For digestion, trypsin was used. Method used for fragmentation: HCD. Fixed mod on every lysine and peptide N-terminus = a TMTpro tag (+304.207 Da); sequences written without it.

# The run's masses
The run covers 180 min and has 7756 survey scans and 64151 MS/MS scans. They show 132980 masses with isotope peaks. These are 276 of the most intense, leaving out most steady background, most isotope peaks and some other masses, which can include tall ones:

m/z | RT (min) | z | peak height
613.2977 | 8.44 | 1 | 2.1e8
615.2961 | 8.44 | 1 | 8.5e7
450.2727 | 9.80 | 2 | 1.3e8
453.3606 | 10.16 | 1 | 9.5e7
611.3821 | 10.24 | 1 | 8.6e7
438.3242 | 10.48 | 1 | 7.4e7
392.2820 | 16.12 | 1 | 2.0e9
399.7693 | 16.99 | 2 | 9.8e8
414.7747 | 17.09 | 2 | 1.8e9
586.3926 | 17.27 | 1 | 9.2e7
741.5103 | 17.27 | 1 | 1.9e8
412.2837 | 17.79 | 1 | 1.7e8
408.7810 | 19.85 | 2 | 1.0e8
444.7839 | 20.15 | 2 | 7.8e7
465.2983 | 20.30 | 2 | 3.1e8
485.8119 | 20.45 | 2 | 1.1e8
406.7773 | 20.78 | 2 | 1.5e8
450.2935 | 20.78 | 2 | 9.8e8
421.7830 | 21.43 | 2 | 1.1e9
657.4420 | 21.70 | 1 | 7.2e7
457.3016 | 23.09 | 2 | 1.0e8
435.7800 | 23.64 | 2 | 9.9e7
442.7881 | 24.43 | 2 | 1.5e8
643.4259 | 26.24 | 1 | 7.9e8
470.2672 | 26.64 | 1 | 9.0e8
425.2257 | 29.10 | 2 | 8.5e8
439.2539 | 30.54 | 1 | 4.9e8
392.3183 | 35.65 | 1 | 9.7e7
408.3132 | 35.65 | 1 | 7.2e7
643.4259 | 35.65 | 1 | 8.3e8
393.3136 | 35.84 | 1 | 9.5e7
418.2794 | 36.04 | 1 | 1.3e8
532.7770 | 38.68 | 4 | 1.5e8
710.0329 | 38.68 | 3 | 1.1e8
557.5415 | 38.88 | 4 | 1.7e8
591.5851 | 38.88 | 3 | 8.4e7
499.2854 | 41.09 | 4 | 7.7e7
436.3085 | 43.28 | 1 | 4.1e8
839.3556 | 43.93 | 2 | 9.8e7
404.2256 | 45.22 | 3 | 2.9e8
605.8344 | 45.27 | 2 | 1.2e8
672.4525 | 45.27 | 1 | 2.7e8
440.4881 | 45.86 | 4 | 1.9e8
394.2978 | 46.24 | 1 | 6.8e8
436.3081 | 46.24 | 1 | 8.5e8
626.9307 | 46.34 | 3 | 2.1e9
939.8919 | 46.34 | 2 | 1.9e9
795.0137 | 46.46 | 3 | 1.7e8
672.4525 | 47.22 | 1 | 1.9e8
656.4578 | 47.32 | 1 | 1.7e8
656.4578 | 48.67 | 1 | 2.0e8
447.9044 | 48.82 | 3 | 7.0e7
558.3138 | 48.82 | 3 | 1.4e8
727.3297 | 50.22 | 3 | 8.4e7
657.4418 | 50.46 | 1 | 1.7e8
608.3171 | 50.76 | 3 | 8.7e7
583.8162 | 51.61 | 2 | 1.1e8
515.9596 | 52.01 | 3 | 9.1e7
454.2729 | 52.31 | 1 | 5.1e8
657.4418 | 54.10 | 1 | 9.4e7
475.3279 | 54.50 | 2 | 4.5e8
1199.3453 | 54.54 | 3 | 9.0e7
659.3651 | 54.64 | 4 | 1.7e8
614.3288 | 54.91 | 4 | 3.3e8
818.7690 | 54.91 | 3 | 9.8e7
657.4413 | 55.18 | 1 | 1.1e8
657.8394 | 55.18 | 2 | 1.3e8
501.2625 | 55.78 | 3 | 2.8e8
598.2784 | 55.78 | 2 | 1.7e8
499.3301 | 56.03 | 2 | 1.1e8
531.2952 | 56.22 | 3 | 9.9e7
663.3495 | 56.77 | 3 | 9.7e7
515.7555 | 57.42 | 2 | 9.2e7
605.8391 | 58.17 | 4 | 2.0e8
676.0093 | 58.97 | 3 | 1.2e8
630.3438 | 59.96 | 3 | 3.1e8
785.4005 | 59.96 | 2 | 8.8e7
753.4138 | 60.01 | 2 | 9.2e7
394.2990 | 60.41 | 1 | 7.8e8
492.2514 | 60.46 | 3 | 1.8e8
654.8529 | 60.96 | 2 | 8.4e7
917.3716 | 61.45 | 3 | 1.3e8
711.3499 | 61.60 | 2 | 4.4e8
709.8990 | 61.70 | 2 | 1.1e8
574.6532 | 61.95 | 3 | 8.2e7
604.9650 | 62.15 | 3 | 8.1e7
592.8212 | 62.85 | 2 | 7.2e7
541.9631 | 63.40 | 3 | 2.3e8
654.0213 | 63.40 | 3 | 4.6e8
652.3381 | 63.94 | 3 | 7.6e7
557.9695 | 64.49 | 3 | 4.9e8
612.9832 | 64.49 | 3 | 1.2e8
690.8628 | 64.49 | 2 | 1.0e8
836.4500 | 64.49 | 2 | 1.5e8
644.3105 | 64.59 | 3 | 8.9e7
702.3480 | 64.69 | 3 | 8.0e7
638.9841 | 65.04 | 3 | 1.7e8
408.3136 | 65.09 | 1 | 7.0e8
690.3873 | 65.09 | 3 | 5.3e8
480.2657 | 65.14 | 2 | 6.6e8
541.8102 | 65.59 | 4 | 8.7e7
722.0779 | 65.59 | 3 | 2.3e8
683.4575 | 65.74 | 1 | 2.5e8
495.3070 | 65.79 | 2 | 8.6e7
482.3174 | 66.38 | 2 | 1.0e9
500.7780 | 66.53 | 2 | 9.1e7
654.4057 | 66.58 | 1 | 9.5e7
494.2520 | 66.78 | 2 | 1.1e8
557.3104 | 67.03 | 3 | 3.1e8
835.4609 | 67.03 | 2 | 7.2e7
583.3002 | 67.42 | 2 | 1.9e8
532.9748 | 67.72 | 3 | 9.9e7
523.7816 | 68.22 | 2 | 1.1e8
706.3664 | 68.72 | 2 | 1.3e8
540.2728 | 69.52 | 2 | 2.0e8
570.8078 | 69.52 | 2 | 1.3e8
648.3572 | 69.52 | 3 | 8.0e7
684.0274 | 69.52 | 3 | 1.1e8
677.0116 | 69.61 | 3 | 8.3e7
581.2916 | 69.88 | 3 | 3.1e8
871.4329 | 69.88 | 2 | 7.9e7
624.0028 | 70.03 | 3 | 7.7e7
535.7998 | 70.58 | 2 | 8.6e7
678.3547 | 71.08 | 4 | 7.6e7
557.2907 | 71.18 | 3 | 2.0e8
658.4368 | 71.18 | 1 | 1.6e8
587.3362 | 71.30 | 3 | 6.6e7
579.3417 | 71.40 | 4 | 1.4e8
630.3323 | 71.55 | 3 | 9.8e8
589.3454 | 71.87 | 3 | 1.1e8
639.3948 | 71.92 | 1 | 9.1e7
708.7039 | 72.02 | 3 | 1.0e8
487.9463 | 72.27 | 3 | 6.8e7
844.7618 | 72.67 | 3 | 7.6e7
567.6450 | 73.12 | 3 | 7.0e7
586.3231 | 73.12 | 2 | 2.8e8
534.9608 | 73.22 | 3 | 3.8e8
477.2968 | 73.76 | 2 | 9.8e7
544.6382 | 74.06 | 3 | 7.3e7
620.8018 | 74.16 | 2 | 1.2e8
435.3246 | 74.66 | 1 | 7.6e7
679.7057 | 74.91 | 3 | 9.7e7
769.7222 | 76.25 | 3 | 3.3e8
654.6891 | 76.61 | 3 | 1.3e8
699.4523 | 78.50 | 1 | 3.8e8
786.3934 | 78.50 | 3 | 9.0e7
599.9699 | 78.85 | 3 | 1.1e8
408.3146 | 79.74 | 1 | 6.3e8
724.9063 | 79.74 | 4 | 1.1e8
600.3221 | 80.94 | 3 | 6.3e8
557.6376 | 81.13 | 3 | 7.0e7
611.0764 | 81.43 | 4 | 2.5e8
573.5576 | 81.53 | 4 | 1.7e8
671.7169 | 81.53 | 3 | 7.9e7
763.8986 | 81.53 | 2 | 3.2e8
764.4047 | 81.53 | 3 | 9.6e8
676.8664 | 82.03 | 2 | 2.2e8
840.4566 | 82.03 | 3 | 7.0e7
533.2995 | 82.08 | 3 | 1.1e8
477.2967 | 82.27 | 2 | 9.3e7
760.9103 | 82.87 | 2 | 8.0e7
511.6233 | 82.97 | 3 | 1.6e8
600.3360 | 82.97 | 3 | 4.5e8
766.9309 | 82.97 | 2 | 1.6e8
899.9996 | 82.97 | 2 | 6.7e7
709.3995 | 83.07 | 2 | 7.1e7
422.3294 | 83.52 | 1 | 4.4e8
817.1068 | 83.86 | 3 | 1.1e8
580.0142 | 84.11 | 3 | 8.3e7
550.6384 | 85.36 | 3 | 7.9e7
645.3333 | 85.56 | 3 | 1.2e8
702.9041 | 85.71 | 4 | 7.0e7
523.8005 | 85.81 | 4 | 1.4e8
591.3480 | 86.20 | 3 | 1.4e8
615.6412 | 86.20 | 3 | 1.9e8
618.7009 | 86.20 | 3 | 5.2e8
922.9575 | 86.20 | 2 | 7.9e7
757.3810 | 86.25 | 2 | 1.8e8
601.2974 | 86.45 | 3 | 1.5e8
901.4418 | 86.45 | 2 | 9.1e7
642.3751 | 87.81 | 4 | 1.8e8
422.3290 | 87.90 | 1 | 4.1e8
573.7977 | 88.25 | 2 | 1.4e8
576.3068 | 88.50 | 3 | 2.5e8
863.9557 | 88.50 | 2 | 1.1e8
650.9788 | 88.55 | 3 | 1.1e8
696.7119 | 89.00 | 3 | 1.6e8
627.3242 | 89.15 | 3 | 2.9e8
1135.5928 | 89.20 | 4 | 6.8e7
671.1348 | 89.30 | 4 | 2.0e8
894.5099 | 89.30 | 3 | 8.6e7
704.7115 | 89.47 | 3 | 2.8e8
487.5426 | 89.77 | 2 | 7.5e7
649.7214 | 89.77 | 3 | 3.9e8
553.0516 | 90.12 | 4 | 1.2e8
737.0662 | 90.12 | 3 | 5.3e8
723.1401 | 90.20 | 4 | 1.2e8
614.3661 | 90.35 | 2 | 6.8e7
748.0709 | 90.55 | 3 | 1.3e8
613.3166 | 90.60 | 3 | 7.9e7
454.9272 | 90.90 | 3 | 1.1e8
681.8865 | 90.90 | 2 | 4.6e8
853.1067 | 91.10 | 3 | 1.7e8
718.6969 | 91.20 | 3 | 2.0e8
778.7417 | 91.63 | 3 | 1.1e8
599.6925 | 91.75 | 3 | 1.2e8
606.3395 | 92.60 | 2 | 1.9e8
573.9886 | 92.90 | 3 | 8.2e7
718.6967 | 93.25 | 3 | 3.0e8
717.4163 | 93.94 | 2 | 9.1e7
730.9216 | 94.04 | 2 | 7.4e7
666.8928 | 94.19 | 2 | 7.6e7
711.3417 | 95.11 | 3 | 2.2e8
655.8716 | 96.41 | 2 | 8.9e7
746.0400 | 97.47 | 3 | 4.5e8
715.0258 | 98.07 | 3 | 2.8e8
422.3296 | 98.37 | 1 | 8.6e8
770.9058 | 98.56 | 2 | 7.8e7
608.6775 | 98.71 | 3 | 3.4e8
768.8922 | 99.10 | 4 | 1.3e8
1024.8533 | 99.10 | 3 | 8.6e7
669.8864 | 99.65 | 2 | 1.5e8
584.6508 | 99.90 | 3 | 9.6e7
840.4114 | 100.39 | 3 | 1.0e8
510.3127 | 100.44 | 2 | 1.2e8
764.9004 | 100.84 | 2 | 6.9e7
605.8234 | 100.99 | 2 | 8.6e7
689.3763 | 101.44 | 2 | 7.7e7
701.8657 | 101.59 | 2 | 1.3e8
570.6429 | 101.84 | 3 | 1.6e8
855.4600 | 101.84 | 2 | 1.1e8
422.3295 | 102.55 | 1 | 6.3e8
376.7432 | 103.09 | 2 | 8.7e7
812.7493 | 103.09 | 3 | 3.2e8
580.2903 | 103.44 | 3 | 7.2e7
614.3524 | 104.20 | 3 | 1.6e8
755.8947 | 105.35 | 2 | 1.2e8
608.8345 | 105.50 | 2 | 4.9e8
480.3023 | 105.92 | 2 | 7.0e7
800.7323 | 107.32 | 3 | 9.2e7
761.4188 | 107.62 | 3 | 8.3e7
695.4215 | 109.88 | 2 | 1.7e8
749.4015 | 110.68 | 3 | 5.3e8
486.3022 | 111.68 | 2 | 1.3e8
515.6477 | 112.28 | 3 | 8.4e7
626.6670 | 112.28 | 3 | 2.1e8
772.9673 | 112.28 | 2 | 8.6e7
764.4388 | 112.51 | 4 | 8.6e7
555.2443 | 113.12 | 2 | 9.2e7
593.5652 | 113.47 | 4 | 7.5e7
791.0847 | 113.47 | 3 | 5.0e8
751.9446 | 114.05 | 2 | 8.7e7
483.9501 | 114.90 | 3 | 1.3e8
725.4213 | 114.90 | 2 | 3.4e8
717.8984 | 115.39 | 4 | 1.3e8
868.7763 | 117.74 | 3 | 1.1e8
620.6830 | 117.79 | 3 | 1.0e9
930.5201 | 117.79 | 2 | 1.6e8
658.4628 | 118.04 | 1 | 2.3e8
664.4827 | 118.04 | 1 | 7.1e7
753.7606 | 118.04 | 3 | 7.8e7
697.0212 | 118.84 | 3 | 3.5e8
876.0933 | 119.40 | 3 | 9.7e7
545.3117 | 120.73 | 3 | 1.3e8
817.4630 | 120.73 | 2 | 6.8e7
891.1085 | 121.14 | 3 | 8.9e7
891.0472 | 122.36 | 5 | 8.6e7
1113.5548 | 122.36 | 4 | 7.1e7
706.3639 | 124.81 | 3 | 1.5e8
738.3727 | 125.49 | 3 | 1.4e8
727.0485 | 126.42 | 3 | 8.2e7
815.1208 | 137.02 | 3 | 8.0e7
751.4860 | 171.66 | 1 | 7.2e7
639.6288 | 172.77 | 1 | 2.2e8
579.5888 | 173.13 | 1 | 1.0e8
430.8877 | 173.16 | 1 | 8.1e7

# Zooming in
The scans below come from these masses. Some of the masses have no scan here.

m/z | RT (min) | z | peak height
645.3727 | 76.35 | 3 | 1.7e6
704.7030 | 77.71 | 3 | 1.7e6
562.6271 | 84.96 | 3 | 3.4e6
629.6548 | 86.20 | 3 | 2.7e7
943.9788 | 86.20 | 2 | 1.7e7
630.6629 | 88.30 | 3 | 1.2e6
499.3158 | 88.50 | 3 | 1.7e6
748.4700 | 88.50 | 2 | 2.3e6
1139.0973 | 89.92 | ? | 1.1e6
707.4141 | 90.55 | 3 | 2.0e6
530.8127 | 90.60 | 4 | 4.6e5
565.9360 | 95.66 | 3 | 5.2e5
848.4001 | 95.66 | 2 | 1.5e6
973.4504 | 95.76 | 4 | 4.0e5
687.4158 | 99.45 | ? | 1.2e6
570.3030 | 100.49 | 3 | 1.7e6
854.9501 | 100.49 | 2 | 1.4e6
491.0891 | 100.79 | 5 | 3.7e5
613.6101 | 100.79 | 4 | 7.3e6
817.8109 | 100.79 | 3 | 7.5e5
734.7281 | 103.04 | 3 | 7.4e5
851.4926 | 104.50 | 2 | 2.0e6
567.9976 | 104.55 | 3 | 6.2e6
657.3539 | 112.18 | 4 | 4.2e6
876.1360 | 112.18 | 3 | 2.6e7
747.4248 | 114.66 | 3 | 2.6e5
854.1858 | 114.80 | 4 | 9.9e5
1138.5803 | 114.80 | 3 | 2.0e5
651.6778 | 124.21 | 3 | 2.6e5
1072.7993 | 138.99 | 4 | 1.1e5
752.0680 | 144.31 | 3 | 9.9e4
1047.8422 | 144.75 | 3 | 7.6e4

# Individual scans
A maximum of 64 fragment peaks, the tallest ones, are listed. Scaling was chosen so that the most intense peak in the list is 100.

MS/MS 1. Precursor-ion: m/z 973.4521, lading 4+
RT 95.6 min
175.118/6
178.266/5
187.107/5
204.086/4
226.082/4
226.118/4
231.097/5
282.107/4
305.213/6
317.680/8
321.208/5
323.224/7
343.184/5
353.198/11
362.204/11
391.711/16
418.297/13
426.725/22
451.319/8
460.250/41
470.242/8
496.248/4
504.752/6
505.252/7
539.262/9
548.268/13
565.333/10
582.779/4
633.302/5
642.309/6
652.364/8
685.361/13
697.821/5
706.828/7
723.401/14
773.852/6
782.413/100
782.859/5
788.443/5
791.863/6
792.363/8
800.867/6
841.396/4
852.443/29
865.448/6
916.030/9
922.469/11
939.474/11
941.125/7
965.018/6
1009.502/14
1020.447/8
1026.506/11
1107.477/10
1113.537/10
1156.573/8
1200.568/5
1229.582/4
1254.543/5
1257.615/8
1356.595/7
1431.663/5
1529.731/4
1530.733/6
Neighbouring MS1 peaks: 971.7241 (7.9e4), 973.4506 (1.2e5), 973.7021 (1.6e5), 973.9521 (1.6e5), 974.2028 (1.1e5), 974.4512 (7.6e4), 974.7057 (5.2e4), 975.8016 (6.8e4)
Identified fragments: 175.118 (y1+), 460.250 (y4+), 685.361 (y6+), 343.184 (y6++), 782.413 (y7+), 391.711 (y7++), 1020.447 (y9+), 1107.477 (y10+), 1254.543 (y11+), 418.297 (b1+), 565.333 (b2+), 652.364 (b3+), 723.401 (b4+), 852.443 (b5+), 939.474 (b6+), 1026.506 (b7+), 1113.537 (b8+), 1200.568 (b9+), 865.448 (y8-H3PO4+), 922.469 (y9-H3PO4+), 1009.502 (y10-H3PO4+), 505.252 (y10-H3PO4++), 1156.573 (y11-H3PO4+), 1257.615 (y12-H3PO4+), 1529.731 (y15-H3PO4+), 788.443 (b5-CH4SO+), 187.107 (int(SV)), 226.118 (int(PQ)), 231.097 (int(TE)), 305.213 (whole tag), 1530.733 (y15-H3PO4+ 13C)
Top candidate: IM(+15.99)SAESSSSTETSVVSSSSVSNATFSGT(+79.97)PPQPTSR (98%)

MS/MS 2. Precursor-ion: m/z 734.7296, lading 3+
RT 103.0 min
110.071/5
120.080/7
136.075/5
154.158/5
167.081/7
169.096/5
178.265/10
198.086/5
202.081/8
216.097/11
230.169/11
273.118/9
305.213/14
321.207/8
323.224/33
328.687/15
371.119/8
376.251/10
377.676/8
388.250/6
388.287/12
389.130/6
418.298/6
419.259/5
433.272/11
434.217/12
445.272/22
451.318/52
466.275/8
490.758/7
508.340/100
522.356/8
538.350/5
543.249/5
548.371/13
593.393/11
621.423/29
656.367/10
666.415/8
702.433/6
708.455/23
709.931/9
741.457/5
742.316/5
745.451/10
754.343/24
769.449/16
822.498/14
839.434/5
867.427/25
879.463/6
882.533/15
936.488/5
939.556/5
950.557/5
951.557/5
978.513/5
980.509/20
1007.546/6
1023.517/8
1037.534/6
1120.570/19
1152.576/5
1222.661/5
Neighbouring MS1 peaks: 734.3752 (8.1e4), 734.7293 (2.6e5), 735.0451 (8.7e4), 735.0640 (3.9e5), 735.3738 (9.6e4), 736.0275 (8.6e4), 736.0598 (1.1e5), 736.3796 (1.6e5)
Identified fragments: 451.318 (y1+), 508.340 (y2+), 621.423 (y3+), 708.455 (y4+), 822.498 (y5+), 950.557 (y7+), 1222.661 (y10+), 376.251 (b1+), 543.249 (b2+), 754.343 (b4+), 867.427 (b5+), 980.509 (b6+), 1037.534 (b7+), 445.272 (b2-H3PO4+), 656.367 (b4-H3PO4+), 769.449 (b5-H3PO4+), 882.533 (b6-H3PO4+), 939.556 (b7-H3PO4+), 839.434 (a5+), 198.086 (int(NT-H2O)), 202.081 (int(NS)), 216.097 (int(NT)), 273.118 (int(GNT)), 305.213 (whole tag), 951.557 (y7+ 13C)
Top candidate: AS(+79.97)PNLIGNTGANSLGK (99%)

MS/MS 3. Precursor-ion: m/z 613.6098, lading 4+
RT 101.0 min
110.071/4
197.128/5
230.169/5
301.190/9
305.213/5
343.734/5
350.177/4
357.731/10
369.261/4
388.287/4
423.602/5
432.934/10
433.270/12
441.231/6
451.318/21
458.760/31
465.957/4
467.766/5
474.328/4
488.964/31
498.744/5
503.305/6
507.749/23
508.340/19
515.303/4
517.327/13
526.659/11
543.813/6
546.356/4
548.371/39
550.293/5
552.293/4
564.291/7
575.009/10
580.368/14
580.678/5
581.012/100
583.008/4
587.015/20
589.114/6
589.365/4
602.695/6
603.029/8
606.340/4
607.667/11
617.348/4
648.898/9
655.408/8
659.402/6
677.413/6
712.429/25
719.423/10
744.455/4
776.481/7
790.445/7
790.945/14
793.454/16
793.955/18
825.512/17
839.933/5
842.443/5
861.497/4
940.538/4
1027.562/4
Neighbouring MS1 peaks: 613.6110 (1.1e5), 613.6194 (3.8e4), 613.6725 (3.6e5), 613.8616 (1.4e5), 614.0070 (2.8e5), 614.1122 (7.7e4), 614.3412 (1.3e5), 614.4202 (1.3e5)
Identified fragments: 451.318 (y1+), 548.371 (y2+), 677.413 (y3+), 776.481 (y4+), 369.261 (b1++), 474.328 (b3++), 580.368 (b5++), 648.898 (b6++), 432.934 (b6+++), 465.957 (b7+++), 659.402 (y3-H2O+), 589.114 (prec-H3PO4++++), 110.071 (imm H), 305.213 (whole tag), 433.270 (b6+++ 13C), 589.365 (prec-H3PO4++++ 13C)
Top candidate: KPLPDHVS(+79.97)IVEPK (95%)

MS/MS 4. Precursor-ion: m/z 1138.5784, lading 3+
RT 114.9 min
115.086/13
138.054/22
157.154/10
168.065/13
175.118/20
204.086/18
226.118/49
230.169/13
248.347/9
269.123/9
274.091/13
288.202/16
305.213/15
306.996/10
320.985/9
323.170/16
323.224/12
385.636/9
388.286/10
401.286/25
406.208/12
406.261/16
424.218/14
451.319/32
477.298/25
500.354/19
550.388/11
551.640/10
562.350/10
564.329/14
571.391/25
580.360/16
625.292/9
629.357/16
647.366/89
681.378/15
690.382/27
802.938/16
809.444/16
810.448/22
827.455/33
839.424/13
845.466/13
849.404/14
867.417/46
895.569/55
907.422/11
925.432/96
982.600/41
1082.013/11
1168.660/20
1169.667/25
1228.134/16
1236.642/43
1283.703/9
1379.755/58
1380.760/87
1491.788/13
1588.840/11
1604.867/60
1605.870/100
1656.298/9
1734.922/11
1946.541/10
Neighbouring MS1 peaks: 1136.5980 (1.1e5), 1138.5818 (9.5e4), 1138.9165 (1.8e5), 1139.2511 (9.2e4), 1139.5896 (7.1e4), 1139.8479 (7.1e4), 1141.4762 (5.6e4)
Identified fragments: 175.118 (y1+), 288.202 (y2+), 401.286 (y3+), 500.354 (y4+), 571.391 (y5+), 895.569 (y8+), 982.600 (y9+), 1168.660 (y11+), 1379.755 (y13+), 690.382 (y13++), 1604.867 (y15+), 802.938 (y15++), 406.261 (b1+), 477.298 (b2+), 564.329 (b3+), 681.378 (y13-H2O++), 647.366 (b4-H3PO4+), 845.466 (b6-H3PO4+), 925.432 (b6-H2O+), 226.118 (int(PQ)), 269.123 (int(PNG)), 323.170 (int(PPQ)), 424.218 (int(TPPQ)), 305.213 (whole tag), 1169.667 (y11+ 13C), 1380.760 (y13+ 13C), 1605.870 (y15+ 13C)
Top candidate: TAST(+79.97)PTPPQTGGSLEPQPNGESPQVAVIIR (95%)

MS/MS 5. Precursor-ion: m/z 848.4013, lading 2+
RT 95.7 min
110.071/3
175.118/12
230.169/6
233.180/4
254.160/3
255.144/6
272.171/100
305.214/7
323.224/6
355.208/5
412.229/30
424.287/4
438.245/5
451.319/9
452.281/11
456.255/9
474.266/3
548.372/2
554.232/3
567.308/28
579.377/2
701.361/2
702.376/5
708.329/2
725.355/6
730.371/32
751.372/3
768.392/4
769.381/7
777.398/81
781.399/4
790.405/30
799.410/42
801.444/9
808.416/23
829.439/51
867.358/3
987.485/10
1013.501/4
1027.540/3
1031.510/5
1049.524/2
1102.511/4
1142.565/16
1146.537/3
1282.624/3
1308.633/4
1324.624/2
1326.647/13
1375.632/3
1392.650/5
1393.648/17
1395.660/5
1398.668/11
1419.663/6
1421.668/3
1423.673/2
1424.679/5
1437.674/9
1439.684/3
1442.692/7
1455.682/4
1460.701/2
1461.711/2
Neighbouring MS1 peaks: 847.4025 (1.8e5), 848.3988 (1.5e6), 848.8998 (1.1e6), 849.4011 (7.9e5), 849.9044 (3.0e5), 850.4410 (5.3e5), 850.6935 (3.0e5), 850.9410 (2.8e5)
Identified fragments: 175.118 (y1+), 272.171 (y2+), 554.232 (y4+), 867.358 (y7+), 452.281 (b1+), 567.308 (b2+), 730.371 (b3+), 829.439 (b4+), 1027.540 (b6+), 1142.565 (b7+), 254.160 (y2-H2O+), 255.144 (y2-NH3+), 355.208 (y3-H3PO4+), 456.255 (y4-H3PO4+), 769.381 (y7-H3PO4+), 1031.510 (y9-H3PO4+), 1146.537 (y10-H3PO4+), 1326.647 (b9-H3PO4+), 424.287 (a1+), 702.376 (a3+), 801.444 (a4+), 799.410 (prec-H3PO4++), 305.214 (whole tag)
Top candidate: FDYVPTDTT(+79.97)PR (98%)

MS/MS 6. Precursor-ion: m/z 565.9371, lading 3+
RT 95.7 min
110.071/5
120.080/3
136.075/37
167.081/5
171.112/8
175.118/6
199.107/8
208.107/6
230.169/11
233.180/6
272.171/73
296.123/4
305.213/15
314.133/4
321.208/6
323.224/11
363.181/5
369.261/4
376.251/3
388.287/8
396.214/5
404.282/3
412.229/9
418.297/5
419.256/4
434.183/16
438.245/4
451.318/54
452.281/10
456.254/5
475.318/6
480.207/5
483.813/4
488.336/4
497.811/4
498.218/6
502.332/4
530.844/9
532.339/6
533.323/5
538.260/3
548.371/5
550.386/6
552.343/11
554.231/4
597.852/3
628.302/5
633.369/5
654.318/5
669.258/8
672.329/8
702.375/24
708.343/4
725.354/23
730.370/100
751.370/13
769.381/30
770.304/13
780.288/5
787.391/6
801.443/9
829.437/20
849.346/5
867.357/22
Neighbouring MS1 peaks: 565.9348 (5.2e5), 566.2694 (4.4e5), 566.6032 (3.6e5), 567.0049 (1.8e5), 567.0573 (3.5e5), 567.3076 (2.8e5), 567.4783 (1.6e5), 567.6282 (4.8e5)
The same neutral mass as scan 5, at another charge and at about the same time. Shared peaks include that scan's b1+, b3+, b4+, y1+, y2+, y4+ and y7+.
Identified fragments: 175.118 (y1+), 272.171 (y2+), 554.231 (y4+), 669.258 (y5+), 770.304 (y6+), 867.357 (y7+), 434.183 (y7++), 452.281 (b1+), 730.370 (b3+), 829.437 (b4+), 456.254 (y4-H3PO4+), 672.329 (y6-H3PO4+), 769.381 (y7-H3PO4+), 849.346 (y7-H2O+), 702.375 (a3+), 801.443 (a4+), 171.112 (int(PT-CO)), 199.107 (int(PT)), 296.123 (int(PTD-H2O)), 314.133 (int(PTD)), 120.080 (imm F), 136.075 (imm Y), 305.213 (whole tag)
Top candidate: FDYVPTDTT(+79.97)PR (90%); or FDYVPTDT(+79.97)TPR (10%)
Same sequence; the site is what is uncertain.

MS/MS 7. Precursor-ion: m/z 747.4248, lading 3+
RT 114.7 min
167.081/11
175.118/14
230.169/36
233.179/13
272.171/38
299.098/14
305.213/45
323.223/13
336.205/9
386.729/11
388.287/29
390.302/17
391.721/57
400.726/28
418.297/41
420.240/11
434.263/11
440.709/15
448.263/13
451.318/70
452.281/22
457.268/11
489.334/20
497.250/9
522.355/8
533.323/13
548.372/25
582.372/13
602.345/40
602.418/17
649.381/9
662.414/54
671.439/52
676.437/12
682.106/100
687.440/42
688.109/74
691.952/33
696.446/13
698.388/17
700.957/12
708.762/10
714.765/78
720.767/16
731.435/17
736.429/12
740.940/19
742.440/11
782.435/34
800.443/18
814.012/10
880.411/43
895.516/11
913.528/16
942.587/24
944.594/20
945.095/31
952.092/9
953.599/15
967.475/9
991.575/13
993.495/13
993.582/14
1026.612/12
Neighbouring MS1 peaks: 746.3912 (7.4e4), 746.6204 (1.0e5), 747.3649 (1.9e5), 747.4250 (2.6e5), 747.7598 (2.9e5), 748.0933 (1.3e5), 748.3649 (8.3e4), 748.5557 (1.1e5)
Identified fragments: 451.318 (y1+), 662.414 (y3+), 736.429 (y7++), 418.297 (b1+), 489.334 (b2+), 602.418 (b3+), 731.435 (y4-H3PO4+), 582.372 (y5-H3PO4++), 687.440 (y7-H3PO4++), 671.439 (b4-H3PO4+), 740.940 (b8-H3PO4++), 390.302 (a1+), 714.765 (prec-H3PO4+++), 305.213 (whole tag)
Top candidate: IAIS(+79.97)PLKS(+79.97)PNK (99%)

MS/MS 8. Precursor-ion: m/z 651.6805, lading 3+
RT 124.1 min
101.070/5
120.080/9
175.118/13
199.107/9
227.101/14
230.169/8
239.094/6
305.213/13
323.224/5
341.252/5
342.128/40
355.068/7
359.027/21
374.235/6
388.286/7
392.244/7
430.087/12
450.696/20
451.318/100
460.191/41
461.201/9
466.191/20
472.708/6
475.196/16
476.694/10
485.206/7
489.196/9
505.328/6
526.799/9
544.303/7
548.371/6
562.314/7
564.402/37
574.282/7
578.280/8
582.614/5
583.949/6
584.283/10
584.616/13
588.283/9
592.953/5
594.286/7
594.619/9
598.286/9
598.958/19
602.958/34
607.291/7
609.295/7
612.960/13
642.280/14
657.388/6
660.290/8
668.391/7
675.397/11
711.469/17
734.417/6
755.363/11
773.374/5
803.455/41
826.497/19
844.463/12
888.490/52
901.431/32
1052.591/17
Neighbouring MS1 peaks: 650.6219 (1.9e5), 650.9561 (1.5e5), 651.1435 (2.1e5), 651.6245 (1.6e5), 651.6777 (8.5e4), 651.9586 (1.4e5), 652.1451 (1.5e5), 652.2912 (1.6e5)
Identified fragments: 451.318 (y1+), 564.402 (y2+), 711.469 (y3+), 826.497 (y4+), 1052.591 (y6+), 526.799 (y6++), 392.244 (b1+), 660.290 (b3+), 773.374 (b4+), 901.431 (b5+), 562.314 (b3-H3PO4+), 642.280 (b3-H2O+), 675.397 (b4-H3PO4+), 755.363 (b4-H2O+), 803.455 (b5-H3PO4+), 342.128 (int(PED)), 489.196 (int(PEDF)), 101.070 (imm Q), 120.080 (imm F), 305.213 (whole tag)
Top candidate: ST(+79.97)SLQPEDFIK (75%); or S(+79.97)TSLQPEDFIK (15%); or STS(+79.97)LQPEDFIK (5%)
Same sequence; the site is what is uncertain.

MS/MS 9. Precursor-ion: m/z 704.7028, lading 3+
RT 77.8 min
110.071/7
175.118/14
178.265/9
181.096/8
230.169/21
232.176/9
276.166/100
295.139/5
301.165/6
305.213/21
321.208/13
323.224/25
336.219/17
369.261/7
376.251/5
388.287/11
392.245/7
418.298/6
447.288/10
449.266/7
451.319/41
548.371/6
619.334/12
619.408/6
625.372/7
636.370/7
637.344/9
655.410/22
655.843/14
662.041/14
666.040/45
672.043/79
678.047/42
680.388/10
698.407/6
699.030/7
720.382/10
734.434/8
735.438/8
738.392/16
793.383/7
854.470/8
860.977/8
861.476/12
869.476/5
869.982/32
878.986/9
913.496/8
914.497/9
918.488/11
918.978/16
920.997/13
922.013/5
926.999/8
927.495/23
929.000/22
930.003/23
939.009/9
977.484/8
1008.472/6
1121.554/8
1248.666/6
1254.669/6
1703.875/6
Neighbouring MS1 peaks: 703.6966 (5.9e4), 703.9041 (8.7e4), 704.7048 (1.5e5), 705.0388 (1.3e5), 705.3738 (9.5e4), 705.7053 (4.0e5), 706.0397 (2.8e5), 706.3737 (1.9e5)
Identified fragments: 175.118 (y1+), 276.166 (y2+), 1008.472 (y8+), 1121.554 (y9+), 369.261 (b1++), 738.392 (b7++), 918.978 (b10++), 447.288 (b3-H3PO4++), 625.372 (b6-H3PO4++), 869.982 (b10-H3PO4++), 672.043 (prec-H3PO4+++), 699.030 (prec-NH3+++), 305.213 (whole tag)
Top candidate: KSS(+79.97)INEQFVDTR (80%); or KS(+79.97)SINEQFVDTR (15%)
Same sequence; the site is what is uncertain.

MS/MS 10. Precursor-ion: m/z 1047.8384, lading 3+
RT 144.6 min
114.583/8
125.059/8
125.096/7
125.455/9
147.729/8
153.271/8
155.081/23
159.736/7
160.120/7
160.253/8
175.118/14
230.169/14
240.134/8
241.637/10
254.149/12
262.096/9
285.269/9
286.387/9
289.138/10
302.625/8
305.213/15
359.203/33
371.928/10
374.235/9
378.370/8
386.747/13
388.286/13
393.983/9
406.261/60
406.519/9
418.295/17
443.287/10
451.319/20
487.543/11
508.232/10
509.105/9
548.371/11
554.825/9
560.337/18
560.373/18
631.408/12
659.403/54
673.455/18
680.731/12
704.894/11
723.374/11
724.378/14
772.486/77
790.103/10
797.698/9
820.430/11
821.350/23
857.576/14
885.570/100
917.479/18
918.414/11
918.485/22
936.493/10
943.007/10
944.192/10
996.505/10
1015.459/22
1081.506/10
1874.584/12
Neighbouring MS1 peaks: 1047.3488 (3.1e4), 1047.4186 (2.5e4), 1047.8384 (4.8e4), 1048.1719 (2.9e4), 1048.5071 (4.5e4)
Identified fragments: 175.118 (y1+), 359.203 (y3+), 821.350 (y7+), 918.414 (y8+), 1015.459 (y9+), 508.232 (y9++), 406.261 (b1+), 560.337 (b3+), 659.403 (b4+), 772.486 (b5+), 885.570 (b6+), 723.374 (y7-H3PO4+), 820.430 (y8-H3PO4+), 917.479 (y9-H3PO4+), 631.408 (a4+), 857.576 (a6+), 155.081 (int(PG)), 254.149 (int(PGV)), 305.213 (whole tag)
Top candidate: TPGVLLPGVGGPSAFGM(+15.99)TS(+79.97)PPPPTS(+79.97)PSR (70%); or TPGVLLPGVGGPSAFGM(+15.99)TS(+79.97)PPPPT(+79.97)SPSR (5%); or TPGVLLPGVGGPS(+79.97)AFGM(+15.99)TSPPPPTS(+79.97)PSR (5%); or TPGVLLPGVGGPSAFGM(+15.99)T(+79.97)SPPPPTS(+79.97)PSR (5%)
Same sequence; the site is what is uncertain.

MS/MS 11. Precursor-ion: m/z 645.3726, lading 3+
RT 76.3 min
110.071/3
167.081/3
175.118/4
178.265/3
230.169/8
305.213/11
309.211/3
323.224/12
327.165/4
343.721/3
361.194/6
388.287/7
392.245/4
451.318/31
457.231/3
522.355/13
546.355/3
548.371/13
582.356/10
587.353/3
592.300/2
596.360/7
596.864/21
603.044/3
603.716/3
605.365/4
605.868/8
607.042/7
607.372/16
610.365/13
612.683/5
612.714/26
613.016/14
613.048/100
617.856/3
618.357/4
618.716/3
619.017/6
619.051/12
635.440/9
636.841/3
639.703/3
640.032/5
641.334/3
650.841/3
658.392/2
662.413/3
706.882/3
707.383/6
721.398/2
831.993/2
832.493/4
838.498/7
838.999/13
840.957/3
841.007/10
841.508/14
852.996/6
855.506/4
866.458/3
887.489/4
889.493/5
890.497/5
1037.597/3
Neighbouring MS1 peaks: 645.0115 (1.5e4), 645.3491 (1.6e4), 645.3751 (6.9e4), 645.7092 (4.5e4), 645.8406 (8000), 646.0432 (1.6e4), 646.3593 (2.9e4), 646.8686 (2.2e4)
Identified fragments: 451.318 (y1+), 522.355 (y2+), 635.440 (y3+), 309.211 (b2++), 457.231 (b4++), 706.882 (b9++), 610.365 (y9-H3PO4++), 650.841 (y9-NH3++), 343.721 (b3-H3PO4++), 641.334 (b8-H2O++), 612.714 (prec-H3PO4+++), 639.703 (prec-NH3+++), 305.213 (whole tag), 640.032 (prec-NH3+++ 13C)
Top candidate: RRS(+79.97)EISSVLAK (85%); or RRSEISS(+79.97)VLAK (5%); or RRSEIS(+79.97)SVLAK (5%)
Same sequence; the site is what is uncertain.

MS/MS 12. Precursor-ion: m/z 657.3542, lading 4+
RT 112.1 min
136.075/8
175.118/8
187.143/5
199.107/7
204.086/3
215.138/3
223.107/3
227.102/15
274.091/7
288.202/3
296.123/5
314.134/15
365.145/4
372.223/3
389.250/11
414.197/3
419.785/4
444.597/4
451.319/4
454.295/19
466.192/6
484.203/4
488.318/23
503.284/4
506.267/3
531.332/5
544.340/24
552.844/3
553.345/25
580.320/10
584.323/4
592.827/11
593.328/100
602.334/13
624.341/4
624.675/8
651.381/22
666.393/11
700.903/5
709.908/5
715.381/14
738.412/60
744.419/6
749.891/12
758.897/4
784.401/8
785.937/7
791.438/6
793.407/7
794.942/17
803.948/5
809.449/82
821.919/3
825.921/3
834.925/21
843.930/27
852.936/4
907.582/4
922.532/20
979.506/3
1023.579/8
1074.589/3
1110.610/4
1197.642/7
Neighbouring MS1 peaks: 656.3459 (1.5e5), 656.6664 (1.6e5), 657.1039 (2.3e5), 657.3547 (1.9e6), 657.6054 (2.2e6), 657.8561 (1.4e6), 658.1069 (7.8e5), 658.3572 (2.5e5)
Identified fragments: 175.118 (y1+), 288.202 (y2+), 389.250 (y3+), 488.318 (y4+), 651.381 (y5+), 738.412 (y6+), 809.449 (y7+), 922.532 (y8+), 1023.579 (y9+), 1110.610 (y10+), 1197.642 (y11+), 419.785 (b2++), 503.284 (b3++), 602.334 (b5++), 715.381 (b7++), 758.897 (b8++), 852.936 (b10++), 372.223 (y3-NH3+), 791.438 (y7-H2O+), 907.582 (b3-H3PO4+), 454.295 (b3-H3PO4++), 553.345 (b5-H3PO4++), 593.328 (b5-H2O++), 666.393 (b7-H3PO4++), 709.908 (b8-H3PO4++), 749.891 (b8-H2O++), 793.407 (b9-H2O++), 803.948 (b10-H3PO4++), 843.930 (b10-H2O++), 979.506 (b13-H2O++), 187.143 (int(TI-CO)), 199.107 (int(PT)), 215.138 (int(TI)), 227.102 (int(PE)), 296.123 (int(PES-H2O)), 314.134 (int(PES)), 136.075 (imm Y)
Top candidate: TKS(+79.97)PTPESSTIASYVTLR (90%); or T(+79.97)KSPTPESSTIASYVTLR (5%)
Same sequence; the site is what is uncertain.

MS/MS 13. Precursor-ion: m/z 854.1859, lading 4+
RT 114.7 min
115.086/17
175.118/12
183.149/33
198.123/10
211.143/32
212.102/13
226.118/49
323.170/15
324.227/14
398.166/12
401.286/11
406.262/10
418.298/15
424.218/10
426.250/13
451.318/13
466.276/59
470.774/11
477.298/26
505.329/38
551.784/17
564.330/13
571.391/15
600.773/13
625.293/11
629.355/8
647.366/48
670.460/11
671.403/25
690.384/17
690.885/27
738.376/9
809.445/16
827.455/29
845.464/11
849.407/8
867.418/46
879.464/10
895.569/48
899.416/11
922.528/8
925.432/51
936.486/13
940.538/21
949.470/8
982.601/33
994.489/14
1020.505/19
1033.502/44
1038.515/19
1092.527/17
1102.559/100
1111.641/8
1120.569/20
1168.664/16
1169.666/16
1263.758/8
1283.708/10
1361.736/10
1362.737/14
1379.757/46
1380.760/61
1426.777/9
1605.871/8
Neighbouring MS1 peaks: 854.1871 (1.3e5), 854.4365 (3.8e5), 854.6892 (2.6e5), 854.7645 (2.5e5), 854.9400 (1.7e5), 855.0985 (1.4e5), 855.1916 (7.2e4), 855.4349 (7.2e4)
The same neutral mass as scan 4, in a different charge state and at about the same time. The peaks in common include that scan's y1+, y3+, y5+, y8+, y9+, y11+, y13+ and y13++.
Identified fragments: 175.118 (y1+), 401.286 (y3+), 571.391 (y5+), 670.460 (y6+), 895.569 (y8+), 982.601 (y9+), 1111.641 (y10+), 1168.664 (y11+), 1379.757 (y13+), 690.384 (y13++), 406.262 (b1+), 477.298 (b2+), 564.330 (b3+), 1362.737 (y13-NH3+), 647.366 (b4-H3PO4+), 845.464 (b6-H3PO4+), 925.432 (b6-H2O+), 323.170 (int(PPQ)), 398.166 (int(PNGE)), 424.218 (int(TPPQ)), 690.885 (y13++ 13C), 1169.666 (y11+ 13C), 1380.760 (y13+ 13C)
Top candidate: TAST(+79.97)PTPPQTGGSLEPQPNGESPQVAVIIR (85%)

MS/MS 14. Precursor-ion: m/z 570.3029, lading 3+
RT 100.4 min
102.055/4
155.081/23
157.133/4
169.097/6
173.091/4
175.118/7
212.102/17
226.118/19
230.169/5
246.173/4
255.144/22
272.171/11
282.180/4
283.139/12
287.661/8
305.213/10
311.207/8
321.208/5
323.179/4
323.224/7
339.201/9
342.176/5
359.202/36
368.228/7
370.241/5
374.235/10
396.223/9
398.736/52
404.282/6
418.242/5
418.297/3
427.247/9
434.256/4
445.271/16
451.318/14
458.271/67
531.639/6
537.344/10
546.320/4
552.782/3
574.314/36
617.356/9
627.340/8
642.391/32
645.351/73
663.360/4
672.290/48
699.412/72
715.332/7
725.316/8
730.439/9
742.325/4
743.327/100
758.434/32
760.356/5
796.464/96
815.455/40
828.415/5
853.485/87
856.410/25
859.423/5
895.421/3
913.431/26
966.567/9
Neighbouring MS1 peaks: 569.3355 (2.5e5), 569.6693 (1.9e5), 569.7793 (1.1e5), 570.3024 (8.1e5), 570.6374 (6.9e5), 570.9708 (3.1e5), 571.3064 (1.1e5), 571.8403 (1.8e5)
Identified fragments: 175.118 (y1+), 272.171 (y2+), 359.202 (y3+), 458.271 (y4+), 642.391 (y6+), 699.412 (y7+), 796.464 (y8+), 398.736 (y8++), 853.485 (y9+), 427.247 (y9++), 966.567 (y10+), 672.290 (b3+), 743.327 (b4+), 856.410 (b5+), 913.431 (b6+), 255.144 (y2-NH3+), 342.176 (y3-NH3+), 418.242 (y9-H2O++), 445.271 (b2-H3PO4+), 574.314 (b3-H3PO4+), 645.351 (b4-H3PO4+), 725.316 (b4-H2O+), 758.434 (b5-H3PO4+), 815.455 (b6-H3PO4+), 895.421 (b6-H2O+), 715.332 (a4+), 828.415 (a5+), 155.081 (int(GP)), 212.102 (int(GPG)), 226.118 (int(PGA)), 283.139 (int(GPGA)), 339.201 (int(ALGP)), 102.055 (imm E), 305.213 (whole tag)
Top candidate: S(+79.97)AEALGPGALVSPR (98%)

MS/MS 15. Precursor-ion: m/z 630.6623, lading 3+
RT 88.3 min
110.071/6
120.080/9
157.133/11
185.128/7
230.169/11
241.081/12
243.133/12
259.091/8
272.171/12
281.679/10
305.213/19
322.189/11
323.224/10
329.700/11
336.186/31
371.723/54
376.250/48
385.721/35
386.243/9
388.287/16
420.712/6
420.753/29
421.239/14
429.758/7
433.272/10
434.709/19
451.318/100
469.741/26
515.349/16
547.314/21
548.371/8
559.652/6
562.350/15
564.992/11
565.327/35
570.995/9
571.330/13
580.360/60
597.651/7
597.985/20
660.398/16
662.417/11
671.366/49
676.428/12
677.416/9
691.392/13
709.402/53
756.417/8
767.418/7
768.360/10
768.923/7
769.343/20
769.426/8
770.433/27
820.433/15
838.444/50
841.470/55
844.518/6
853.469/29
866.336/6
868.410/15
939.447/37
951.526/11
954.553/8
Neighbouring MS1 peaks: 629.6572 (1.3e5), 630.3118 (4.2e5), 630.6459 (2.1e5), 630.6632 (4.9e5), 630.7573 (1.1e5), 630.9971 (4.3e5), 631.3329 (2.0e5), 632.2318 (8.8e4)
Identified fragments: 451.318 (y1+), 580.360 (y2+), 709.402 (y3+), 838.444 (y4+), 951.526 (y5+), 376.250 (b1+), 769.343 (b4+), 868.410 (b5+), 939.447 (b6+), 562.350 (y2-H2O+), 281.679 (y2-H2O++), 691.392 (y3-H2O+), 820.433 (y4-H2O+), 671.366 (b4-H3PO4+), 770.433 (b5-H3PO4+), 841.470 (b6-H3PO4+), 954.553 (b7-H3PO4+), 157.133 (int(AI-CO)), 185.128 (int(AI)), 241.081 (int(EE-H2O)), 243.133 (int(IE)), 259.091 (int(EE)), 305.213 (whole tag)
Top candidate: APS(+79.97)EVAIEEEK (98%)

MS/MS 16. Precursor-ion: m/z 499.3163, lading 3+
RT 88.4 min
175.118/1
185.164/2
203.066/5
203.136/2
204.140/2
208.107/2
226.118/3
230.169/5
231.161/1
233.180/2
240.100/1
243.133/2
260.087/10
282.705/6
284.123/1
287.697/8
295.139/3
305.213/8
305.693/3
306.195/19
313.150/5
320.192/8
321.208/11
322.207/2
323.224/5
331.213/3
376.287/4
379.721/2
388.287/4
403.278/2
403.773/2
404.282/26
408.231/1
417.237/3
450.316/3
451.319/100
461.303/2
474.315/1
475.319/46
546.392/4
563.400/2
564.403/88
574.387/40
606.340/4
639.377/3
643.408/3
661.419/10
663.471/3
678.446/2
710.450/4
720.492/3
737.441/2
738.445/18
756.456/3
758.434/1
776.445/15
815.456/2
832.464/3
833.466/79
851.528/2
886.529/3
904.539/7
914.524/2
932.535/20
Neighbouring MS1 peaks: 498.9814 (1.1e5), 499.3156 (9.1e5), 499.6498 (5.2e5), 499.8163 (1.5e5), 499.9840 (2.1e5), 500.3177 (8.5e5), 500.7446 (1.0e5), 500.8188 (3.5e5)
Identified fragments: 451.319 (y1+), 564.403 (y2+), 282.705 (y2++), 663.471 (y3+), 720.492 (y4+), 404.282 (b1+), 475.319 (b2+), 574.387 (b3+), 661.419 (b4+), 776.445 (b5+), 833.466 (b6+), 932.535 (b7+), 904.539 (y6-H2O+), 643.408 (b4-H2O+), 758.434 (b5-H2O+), 815.456 (b6-H2O+), 914.524 (b7-H2O+), 376.287 (a1+), 546.392 (a3+), 203.066 (int(SD)), 260.087 (int(SDG)), 305.213 (whole tag)
Top candidate: VAVSDGVIK (99%)

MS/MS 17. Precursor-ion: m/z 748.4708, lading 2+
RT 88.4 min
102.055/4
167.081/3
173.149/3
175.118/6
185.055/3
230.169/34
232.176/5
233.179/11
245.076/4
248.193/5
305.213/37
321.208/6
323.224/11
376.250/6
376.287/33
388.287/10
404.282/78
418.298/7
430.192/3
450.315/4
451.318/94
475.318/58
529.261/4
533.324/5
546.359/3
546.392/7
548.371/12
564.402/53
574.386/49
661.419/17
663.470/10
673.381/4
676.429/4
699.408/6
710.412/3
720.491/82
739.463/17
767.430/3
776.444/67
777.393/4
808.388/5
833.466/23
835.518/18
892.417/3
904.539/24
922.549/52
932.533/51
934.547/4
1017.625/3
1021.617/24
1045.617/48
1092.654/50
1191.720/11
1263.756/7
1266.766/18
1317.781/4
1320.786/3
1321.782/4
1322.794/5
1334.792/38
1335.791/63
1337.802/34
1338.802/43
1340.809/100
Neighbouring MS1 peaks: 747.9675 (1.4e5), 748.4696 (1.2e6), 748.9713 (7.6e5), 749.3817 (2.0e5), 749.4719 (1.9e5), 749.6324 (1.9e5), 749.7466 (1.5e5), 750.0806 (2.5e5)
The same neutral mass as scan 16, at another charge and at about the same time. The peaks in common include that scan's b4+, b5+, b6+, b7+, y1+, y2+, y3+ and y4+.
Identified fragments: 451.318 (y1+), 564.402 (y2+), 663.470 (y3+), 720.491 (y4+), 835.518 (y5+), 922.549 (y6+), 1021.617 (y7+), 1092.654 (y8+), 404.282 (b1+), 475.318 (b2+), 574.386 (b3+), 661.419 (b4+), 776.444 (b5+), 833.466 (b6+), 932.533 (b7+), 1045.617 (b8+), 904.539 (y6-H2O+), 376.287 (a1+), 546.392 (a3+), 1017.625 (a8+), 739.463 (prec-H2O++), 305.213 (whole tag)
Top candidate: VAVSDGVIK (99%)

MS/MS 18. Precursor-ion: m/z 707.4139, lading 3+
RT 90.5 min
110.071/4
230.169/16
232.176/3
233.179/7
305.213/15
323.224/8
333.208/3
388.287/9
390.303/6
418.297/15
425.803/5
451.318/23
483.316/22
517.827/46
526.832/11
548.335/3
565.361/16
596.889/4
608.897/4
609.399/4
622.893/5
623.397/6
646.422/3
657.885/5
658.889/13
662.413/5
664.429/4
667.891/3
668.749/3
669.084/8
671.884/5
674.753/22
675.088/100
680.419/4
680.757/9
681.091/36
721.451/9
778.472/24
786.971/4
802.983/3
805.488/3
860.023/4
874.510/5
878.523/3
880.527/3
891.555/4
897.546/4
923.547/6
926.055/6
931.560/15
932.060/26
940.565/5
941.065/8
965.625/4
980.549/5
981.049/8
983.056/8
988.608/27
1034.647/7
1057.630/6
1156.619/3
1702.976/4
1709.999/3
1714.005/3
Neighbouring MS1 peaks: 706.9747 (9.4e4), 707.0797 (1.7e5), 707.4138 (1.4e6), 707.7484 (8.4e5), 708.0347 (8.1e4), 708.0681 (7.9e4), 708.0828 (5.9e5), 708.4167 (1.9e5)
Identified fragments: 451.318 (y1+), 565.361 (y2+), 664.429 (y3+), 721.451 (y4+), 778.472 (y5+), 891.555 (y6+), 988.608 (y7+), 418.297 (b1+), 425.803 (b2++), 965.625 (b3+), 483.316 (b3++), 671.884 (b6++), 548.335 (y2-NH3+), 646.422 (y3-H2O+), 1057.630 (y8-H3PO4+), 802.983 (y10-H3PO4++), 1034.647 (b4-H3PO4+), 517.827 (b4-H3PO4++), 622.893 (b6-H3PO4++), 390.303 (a1+), 674.753 (prec-H3PO4+++), 305.213 (whole tag), 623.397 (b6-H3PO4++ 13C)
Top candidate: IKDS(+79.97)PLGGVNK (99%)

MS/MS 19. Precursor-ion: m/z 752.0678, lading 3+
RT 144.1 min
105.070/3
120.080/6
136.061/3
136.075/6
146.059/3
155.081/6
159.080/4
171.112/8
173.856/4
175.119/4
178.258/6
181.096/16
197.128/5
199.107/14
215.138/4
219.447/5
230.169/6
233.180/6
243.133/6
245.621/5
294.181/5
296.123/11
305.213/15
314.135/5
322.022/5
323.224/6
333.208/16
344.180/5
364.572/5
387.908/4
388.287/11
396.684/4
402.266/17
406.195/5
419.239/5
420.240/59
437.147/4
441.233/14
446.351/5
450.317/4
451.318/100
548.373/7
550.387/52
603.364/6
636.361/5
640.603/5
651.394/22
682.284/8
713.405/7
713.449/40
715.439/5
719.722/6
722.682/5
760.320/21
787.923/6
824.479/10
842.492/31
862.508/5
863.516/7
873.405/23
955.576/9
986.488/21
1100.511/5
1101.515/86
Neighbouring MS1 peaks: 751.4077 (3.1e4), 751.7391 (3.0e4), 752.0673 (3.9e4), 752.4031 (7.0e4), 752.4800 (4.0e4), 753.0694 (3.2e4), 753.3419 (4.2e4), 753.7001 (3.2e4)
Identified fragments: 451.318 (y1+), 550.387 (y2+), 713.449 (y3+), 842.492 (y4+), 955.576 (y5+), 420.240 (b1+), 760.320 (b3+), 873.405 (b4+), 986.488 (b5+), 1101.515 (b6+), 824.479 (y4-H2O+), 171.112 (int(PT-CO)), 181.096 (int(PT-H2O)), 197.128 (int(TL-H2O)), 199.107 (int(PT)), 215.138 (int(TL)), 243.133 (int(LE)), 296.123 (int(DPT-H2O)), 314.135 (int(DPT)), 344.180 (int(TLE)), 406.195 (int(LEY)), 441.233 (int(PTLE)), 682.284 (int(PY(+79.97)LLD)), 136.075 (imm Y), 305.213 (whole tag)
Top candidate: DPY(+79.97)LLDPTLEYVK (99%)

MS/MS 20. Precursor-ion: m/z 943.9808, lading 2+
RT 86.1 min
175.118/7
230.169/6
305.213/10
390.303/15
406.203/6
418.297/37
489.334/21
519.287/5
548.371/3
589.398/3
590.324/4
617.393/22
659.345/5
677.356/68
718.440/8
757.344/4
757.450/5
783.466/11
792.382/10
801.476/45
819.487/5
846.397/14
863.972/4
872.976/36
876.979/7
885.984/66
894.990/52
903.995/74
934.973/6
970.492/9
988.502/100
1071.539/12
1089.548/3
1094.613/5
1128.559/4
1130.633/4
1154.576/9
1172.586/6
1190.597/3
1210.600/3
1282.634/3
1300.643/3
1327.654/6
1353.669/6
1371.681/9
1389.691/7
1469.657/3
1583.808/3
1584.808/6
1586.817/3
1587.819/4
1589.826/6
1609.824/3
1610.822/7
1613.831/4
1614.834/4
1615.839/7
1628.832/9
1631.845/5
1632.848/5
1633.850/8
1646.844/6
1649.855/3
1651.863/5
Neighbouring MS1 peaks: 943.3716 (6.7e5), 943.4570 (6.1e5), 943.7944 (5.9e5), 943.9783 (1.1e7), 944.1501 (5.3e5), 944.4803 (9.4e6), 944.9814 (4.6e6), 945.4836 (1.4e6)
Identified fragments: 175.118 (y1+), 406.203 (y4+), 519.287 (y5+), 590.324 (y6+), 677.356 (y7+), 792.382 (y8+), 988.502 (y10+), 1469.657 (y14+), 418.297 (b1+), 489.334 (b2+), 617.393 (b3+), 718.440 (b4+), 1210.600 (b8+), 659.345 (y7-H2O+), 970.492 (y10-H2O+), 1071.539 (y11-H3PO4+), 1172.586 (y12-H3PO4+), 1300.643 (y13-H3PO4+), 1371.681 (y14-H3PO4+), 801.476 (b5-H3PO4+), 390.303 (a1+), 589.398 (a3+), 894.990 (prec-H3PO4++), 934.973 (prec-H2O++), 305.213 (whole tag)
Top candidate: LAQTT(+79.97)PVDSALGSSR (98%)

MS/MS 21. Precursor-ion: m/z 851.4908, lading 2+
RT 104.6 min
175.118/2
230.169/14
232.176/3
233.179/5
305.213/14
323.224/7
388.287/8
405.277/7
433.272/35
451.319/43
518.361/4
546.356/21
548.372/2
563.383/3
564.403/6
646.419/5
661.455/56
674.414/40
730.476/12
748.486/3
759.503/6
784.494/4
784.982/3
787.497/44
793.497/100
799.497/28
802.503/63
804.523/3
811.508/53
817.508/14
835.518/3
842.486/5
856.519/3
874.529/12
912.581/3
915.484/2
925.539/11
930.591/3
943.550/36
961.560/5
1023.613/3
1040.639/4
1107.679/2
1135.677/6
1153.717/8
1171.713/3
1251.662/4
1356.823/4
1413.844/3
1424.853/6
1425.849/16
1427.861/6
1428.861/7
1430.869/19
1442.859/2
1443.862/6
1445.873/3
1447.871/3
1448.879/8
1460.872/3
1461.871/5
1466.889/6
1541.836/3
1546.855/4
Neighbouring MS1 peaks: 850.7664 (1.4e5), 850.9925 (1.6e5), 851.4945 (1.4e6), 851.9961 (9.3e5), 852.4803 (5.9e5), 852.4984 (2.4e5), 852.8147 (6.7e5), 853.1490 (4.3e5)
Identified fragments: 451.319 (y1+), 564.403 (y2+), 661.455 (y3+), 915.484 (y5+), 433.272 (b1+), 546.356 (b2+), 674.414 (b3+), 787.497 (b4+), 874.529 (b5+), 1251.662 (b8+), 730.476 (y4-H3PO4+), 817.508 (y5-H3PO4+), 930.591 (y6-H3PO4+), 856.519 (b5-H2O+), 943.550 (b6-H3PO4+), 405.277 (a1+), 518.361 (a2+), 646.419 (a3+), 759.503 (a4+), 802.503 (prec-H3PO4++), 842.486 (prec-H2O++), 305.213 (whole tag)
Top candidate: QLQLSS(+79.97)PLK (98%)

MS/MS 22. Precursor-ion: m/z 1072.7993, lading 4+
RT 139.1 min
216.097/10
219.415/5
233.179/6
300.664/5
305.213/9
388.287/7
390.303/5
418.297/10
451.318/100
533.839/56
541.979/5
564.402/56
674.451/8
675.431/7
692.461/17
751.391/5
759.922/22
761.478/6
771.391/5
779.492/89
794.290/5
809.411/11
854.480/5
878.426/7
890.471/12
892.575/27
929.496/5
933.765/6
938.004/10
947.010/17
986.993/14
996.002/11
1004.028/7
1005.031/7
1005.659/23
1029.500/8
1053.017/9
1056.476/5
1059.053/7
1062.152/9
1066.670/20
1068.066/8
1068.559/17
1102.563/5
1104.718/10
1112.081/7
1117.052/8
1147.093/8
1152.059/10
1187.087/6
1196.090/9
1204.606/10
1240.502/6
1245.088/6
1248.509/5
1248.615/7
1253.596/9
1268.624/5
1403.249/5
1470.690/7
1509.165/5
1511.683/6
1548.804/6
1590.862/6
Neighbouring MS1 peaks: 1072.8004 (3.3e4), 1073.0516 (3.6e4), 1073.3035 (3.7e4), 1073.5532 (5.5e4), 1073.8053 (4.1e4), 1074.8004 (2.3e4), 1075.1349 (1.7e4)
Identified fragments: 451.318 (y1+), 564.402 (y2+), 692.461 (y3+), 779.492 (y4+), 892.575 (y5+), 1005.659 (y6+), 1104.718 (y7+), 418.297 (b1+), 1066.670 (b4+), 533.839 (b4++), 751.391 (b8++), 996.002 (b13++), 1053.017 (b14++), 1117.052 (b15++), 1196.090 (b17++), 1253.596 (b18++), 674.451 (y3-H2O+), 675.431 (y3-NH3+), 761.478 (y4-H2O+), 759.922 (b9-H3PO4++), 890.471 (b12-H3PO4++), 947.010 (b13-H3PO4++), 986.993 (b13-H2O++), 1004.028 (b14-H3PO4++), 1068.066 (b15-H3PO4++), 1152.059 (b16-NH3++), 1147.093 (b17-H3PO4++), 1187.087 (b17-H2O++), 1204.606 (b18-H3PO4++), 1245.088 (b18-NH3++), 390.303 (a1+), 216.097 (int(QS)), 305.213 (whole tag), 1068.559 (b15-H3PO4++ 13C)
Top candidate: LESKPS(+79.97)NGDSSSINQSADSGGTDNFVLISQLK (90%)

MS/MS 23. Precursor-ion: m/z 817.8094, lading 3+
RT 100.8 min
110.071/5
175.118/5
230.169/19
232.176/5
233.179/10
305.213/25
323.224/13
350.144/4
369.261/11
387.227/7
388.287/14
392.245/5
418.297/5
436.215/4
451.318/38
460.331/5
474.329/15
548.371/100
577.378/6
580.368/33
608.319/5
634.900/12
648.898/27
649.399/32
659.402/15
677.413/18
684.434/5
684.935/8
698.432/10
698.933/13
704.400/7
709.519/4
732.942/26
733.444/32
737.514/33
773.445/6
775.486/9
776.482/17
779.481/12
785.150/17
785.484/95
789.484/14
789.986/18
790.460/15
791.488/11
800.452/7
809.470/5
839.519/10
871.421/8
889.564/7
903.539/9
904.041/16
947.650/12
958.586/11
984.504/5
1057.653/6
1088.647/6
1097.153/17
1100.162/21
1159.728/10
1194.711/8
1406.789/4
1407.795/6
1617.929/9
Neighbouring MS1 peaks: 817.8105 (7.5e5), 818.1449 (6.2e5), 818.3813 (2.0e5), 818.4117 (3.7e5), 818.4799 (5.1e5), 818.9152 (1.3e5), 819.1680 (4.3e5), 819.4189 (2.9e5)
The same neutral mass as scan 3, at another charge and at about the same time. The peaks in common include scan 3's b1++, b3++, b5++, b6++, y1+, y2+, y3+ and y4+.
Identified fragments: 451.318 (y1+), 548.371 (y2+), 677.413 (y3+), 776.482 (y4+), 889.564 (y5+), 737.514 (b1+), 369.261 (b1++), 947.650 (b3+), 474.329 (b3++), 1159.728 (b5+), 580.368 (b5++), 648.898 (b6++), 698.432 (b7++), 659.402 (y3-H2O+), 958.586 (y6-H3PO4+), 1057.653 (y7-H3PO4+), 1194.711 (y8-H3PO4+), 1406.789 (y10-H3PO4+), 732.942 (b8-H3PO4++), 789.484 (b9-H3PO4++), 903.539 (b11-H3PO4++), 709.519 (a1+), 785.150 (prec-H3PO4+++), 350.144 (int(PDH)), 110.071 (imm H), 305.213 (whole tag), 649.399 (b6++ 13C), 698.933 (b7++ 13C), 733.444 (b8-H3PO4++ 13C), 789.986 (b9-H3PO4++ 13C), 904.041 (b11-H3PO4++ 13C), 1407.795 (y10-H3PO4+ 13C)
Top candidate: KPLPDHVS(+79.97)IVEPK (99%)

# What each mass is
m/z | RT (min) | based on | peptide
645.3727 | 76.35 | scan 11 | RRS(+79.97)EISSVLAK (site uncertain)
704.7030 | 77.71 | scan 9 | KSS(+79.97)INEQFVDTR (site uncertain)
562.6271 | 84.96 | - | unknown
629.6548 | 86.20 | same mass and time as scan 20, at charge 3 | LAQTT(+79.97)PVDSALGSSR
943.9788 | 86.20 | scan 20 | LAQTT(+79.97)PVDSALGSSR
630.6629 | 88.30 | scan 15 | APS(+79.97)EVAIEEEK
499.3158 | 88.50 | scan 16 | VAVSDGVIK
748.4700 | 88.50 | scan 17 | VAVSDGVIK
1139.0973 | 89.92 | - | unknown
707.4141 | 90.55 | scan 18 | IKDS(+79.97)PLGGVNK
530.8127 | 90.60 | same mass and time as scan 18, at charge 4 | IKDS(+79.97)PLGGVNK
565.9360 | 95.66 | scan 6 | FDYVPTDTT(+79.97)PR (site uncertain)
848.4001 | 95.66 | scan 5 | FDYVPTDTT(+79.97)PR
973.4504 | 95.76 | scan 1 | IM(+15.99)SAESSSSTETSVVSSSSVSNATFSGT(+79.97)PPQPTSR
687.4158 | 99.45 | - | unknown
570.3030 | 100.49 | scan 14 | S(+79.97)AEALGPGALVSPR
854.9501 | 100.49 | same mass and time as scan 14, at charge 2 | S(+79.97)AEALGPGALVSPR
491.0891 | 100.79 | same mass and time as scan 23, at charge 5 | KPLPDHVS(+79.97)IVEPK
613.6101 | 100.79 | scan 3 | KPLPDHVS(+79.97)IVEPK
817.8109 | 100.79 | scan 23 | KPLPDHVS(+79.97)IVEPK
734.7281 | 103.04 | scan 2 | AS(+79.97)PNLIGNTGANSLGK
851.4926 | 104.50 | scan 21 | QLQLSS(+79.97)PLK
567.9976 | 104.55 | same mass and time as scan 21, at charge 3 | QLQLSS(+79.97)PLK
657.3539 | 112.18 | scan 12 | TKS(+79.97)PTPESSTIASYVTLR (site uncertain)
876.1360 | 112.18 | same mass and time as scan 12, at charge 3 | TKS(+79.97)PTPESSTIASYVTLR (site uncertain)
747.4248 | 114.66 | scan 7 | IAIS(+79.97)PLKS(+79.97)PNK
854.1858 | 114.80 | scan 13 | TAST(+79.97)PTPPQTGGSLEPQPNGESPQVAVIIR
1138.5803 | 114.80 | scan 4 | TAST(+79.97)PTPPQTGGSLEPQPNGESPQVAVIIR
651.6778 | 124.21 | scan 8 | ST(+79.97)SLQPEDFIK (site uncertain)
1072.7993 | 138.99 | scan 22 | LESKPS(+79.97)NGDSSSINQSADSGGTDNFVLISQLK
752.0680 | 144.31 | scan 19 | DPY(+79.97)LLDPTLEYVK
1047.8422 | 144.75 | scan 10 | TPGVLLPGVGGPSAFGM(+15.99)TS(+79.97)PPPPTS(+79.97)PSR (site uncertain)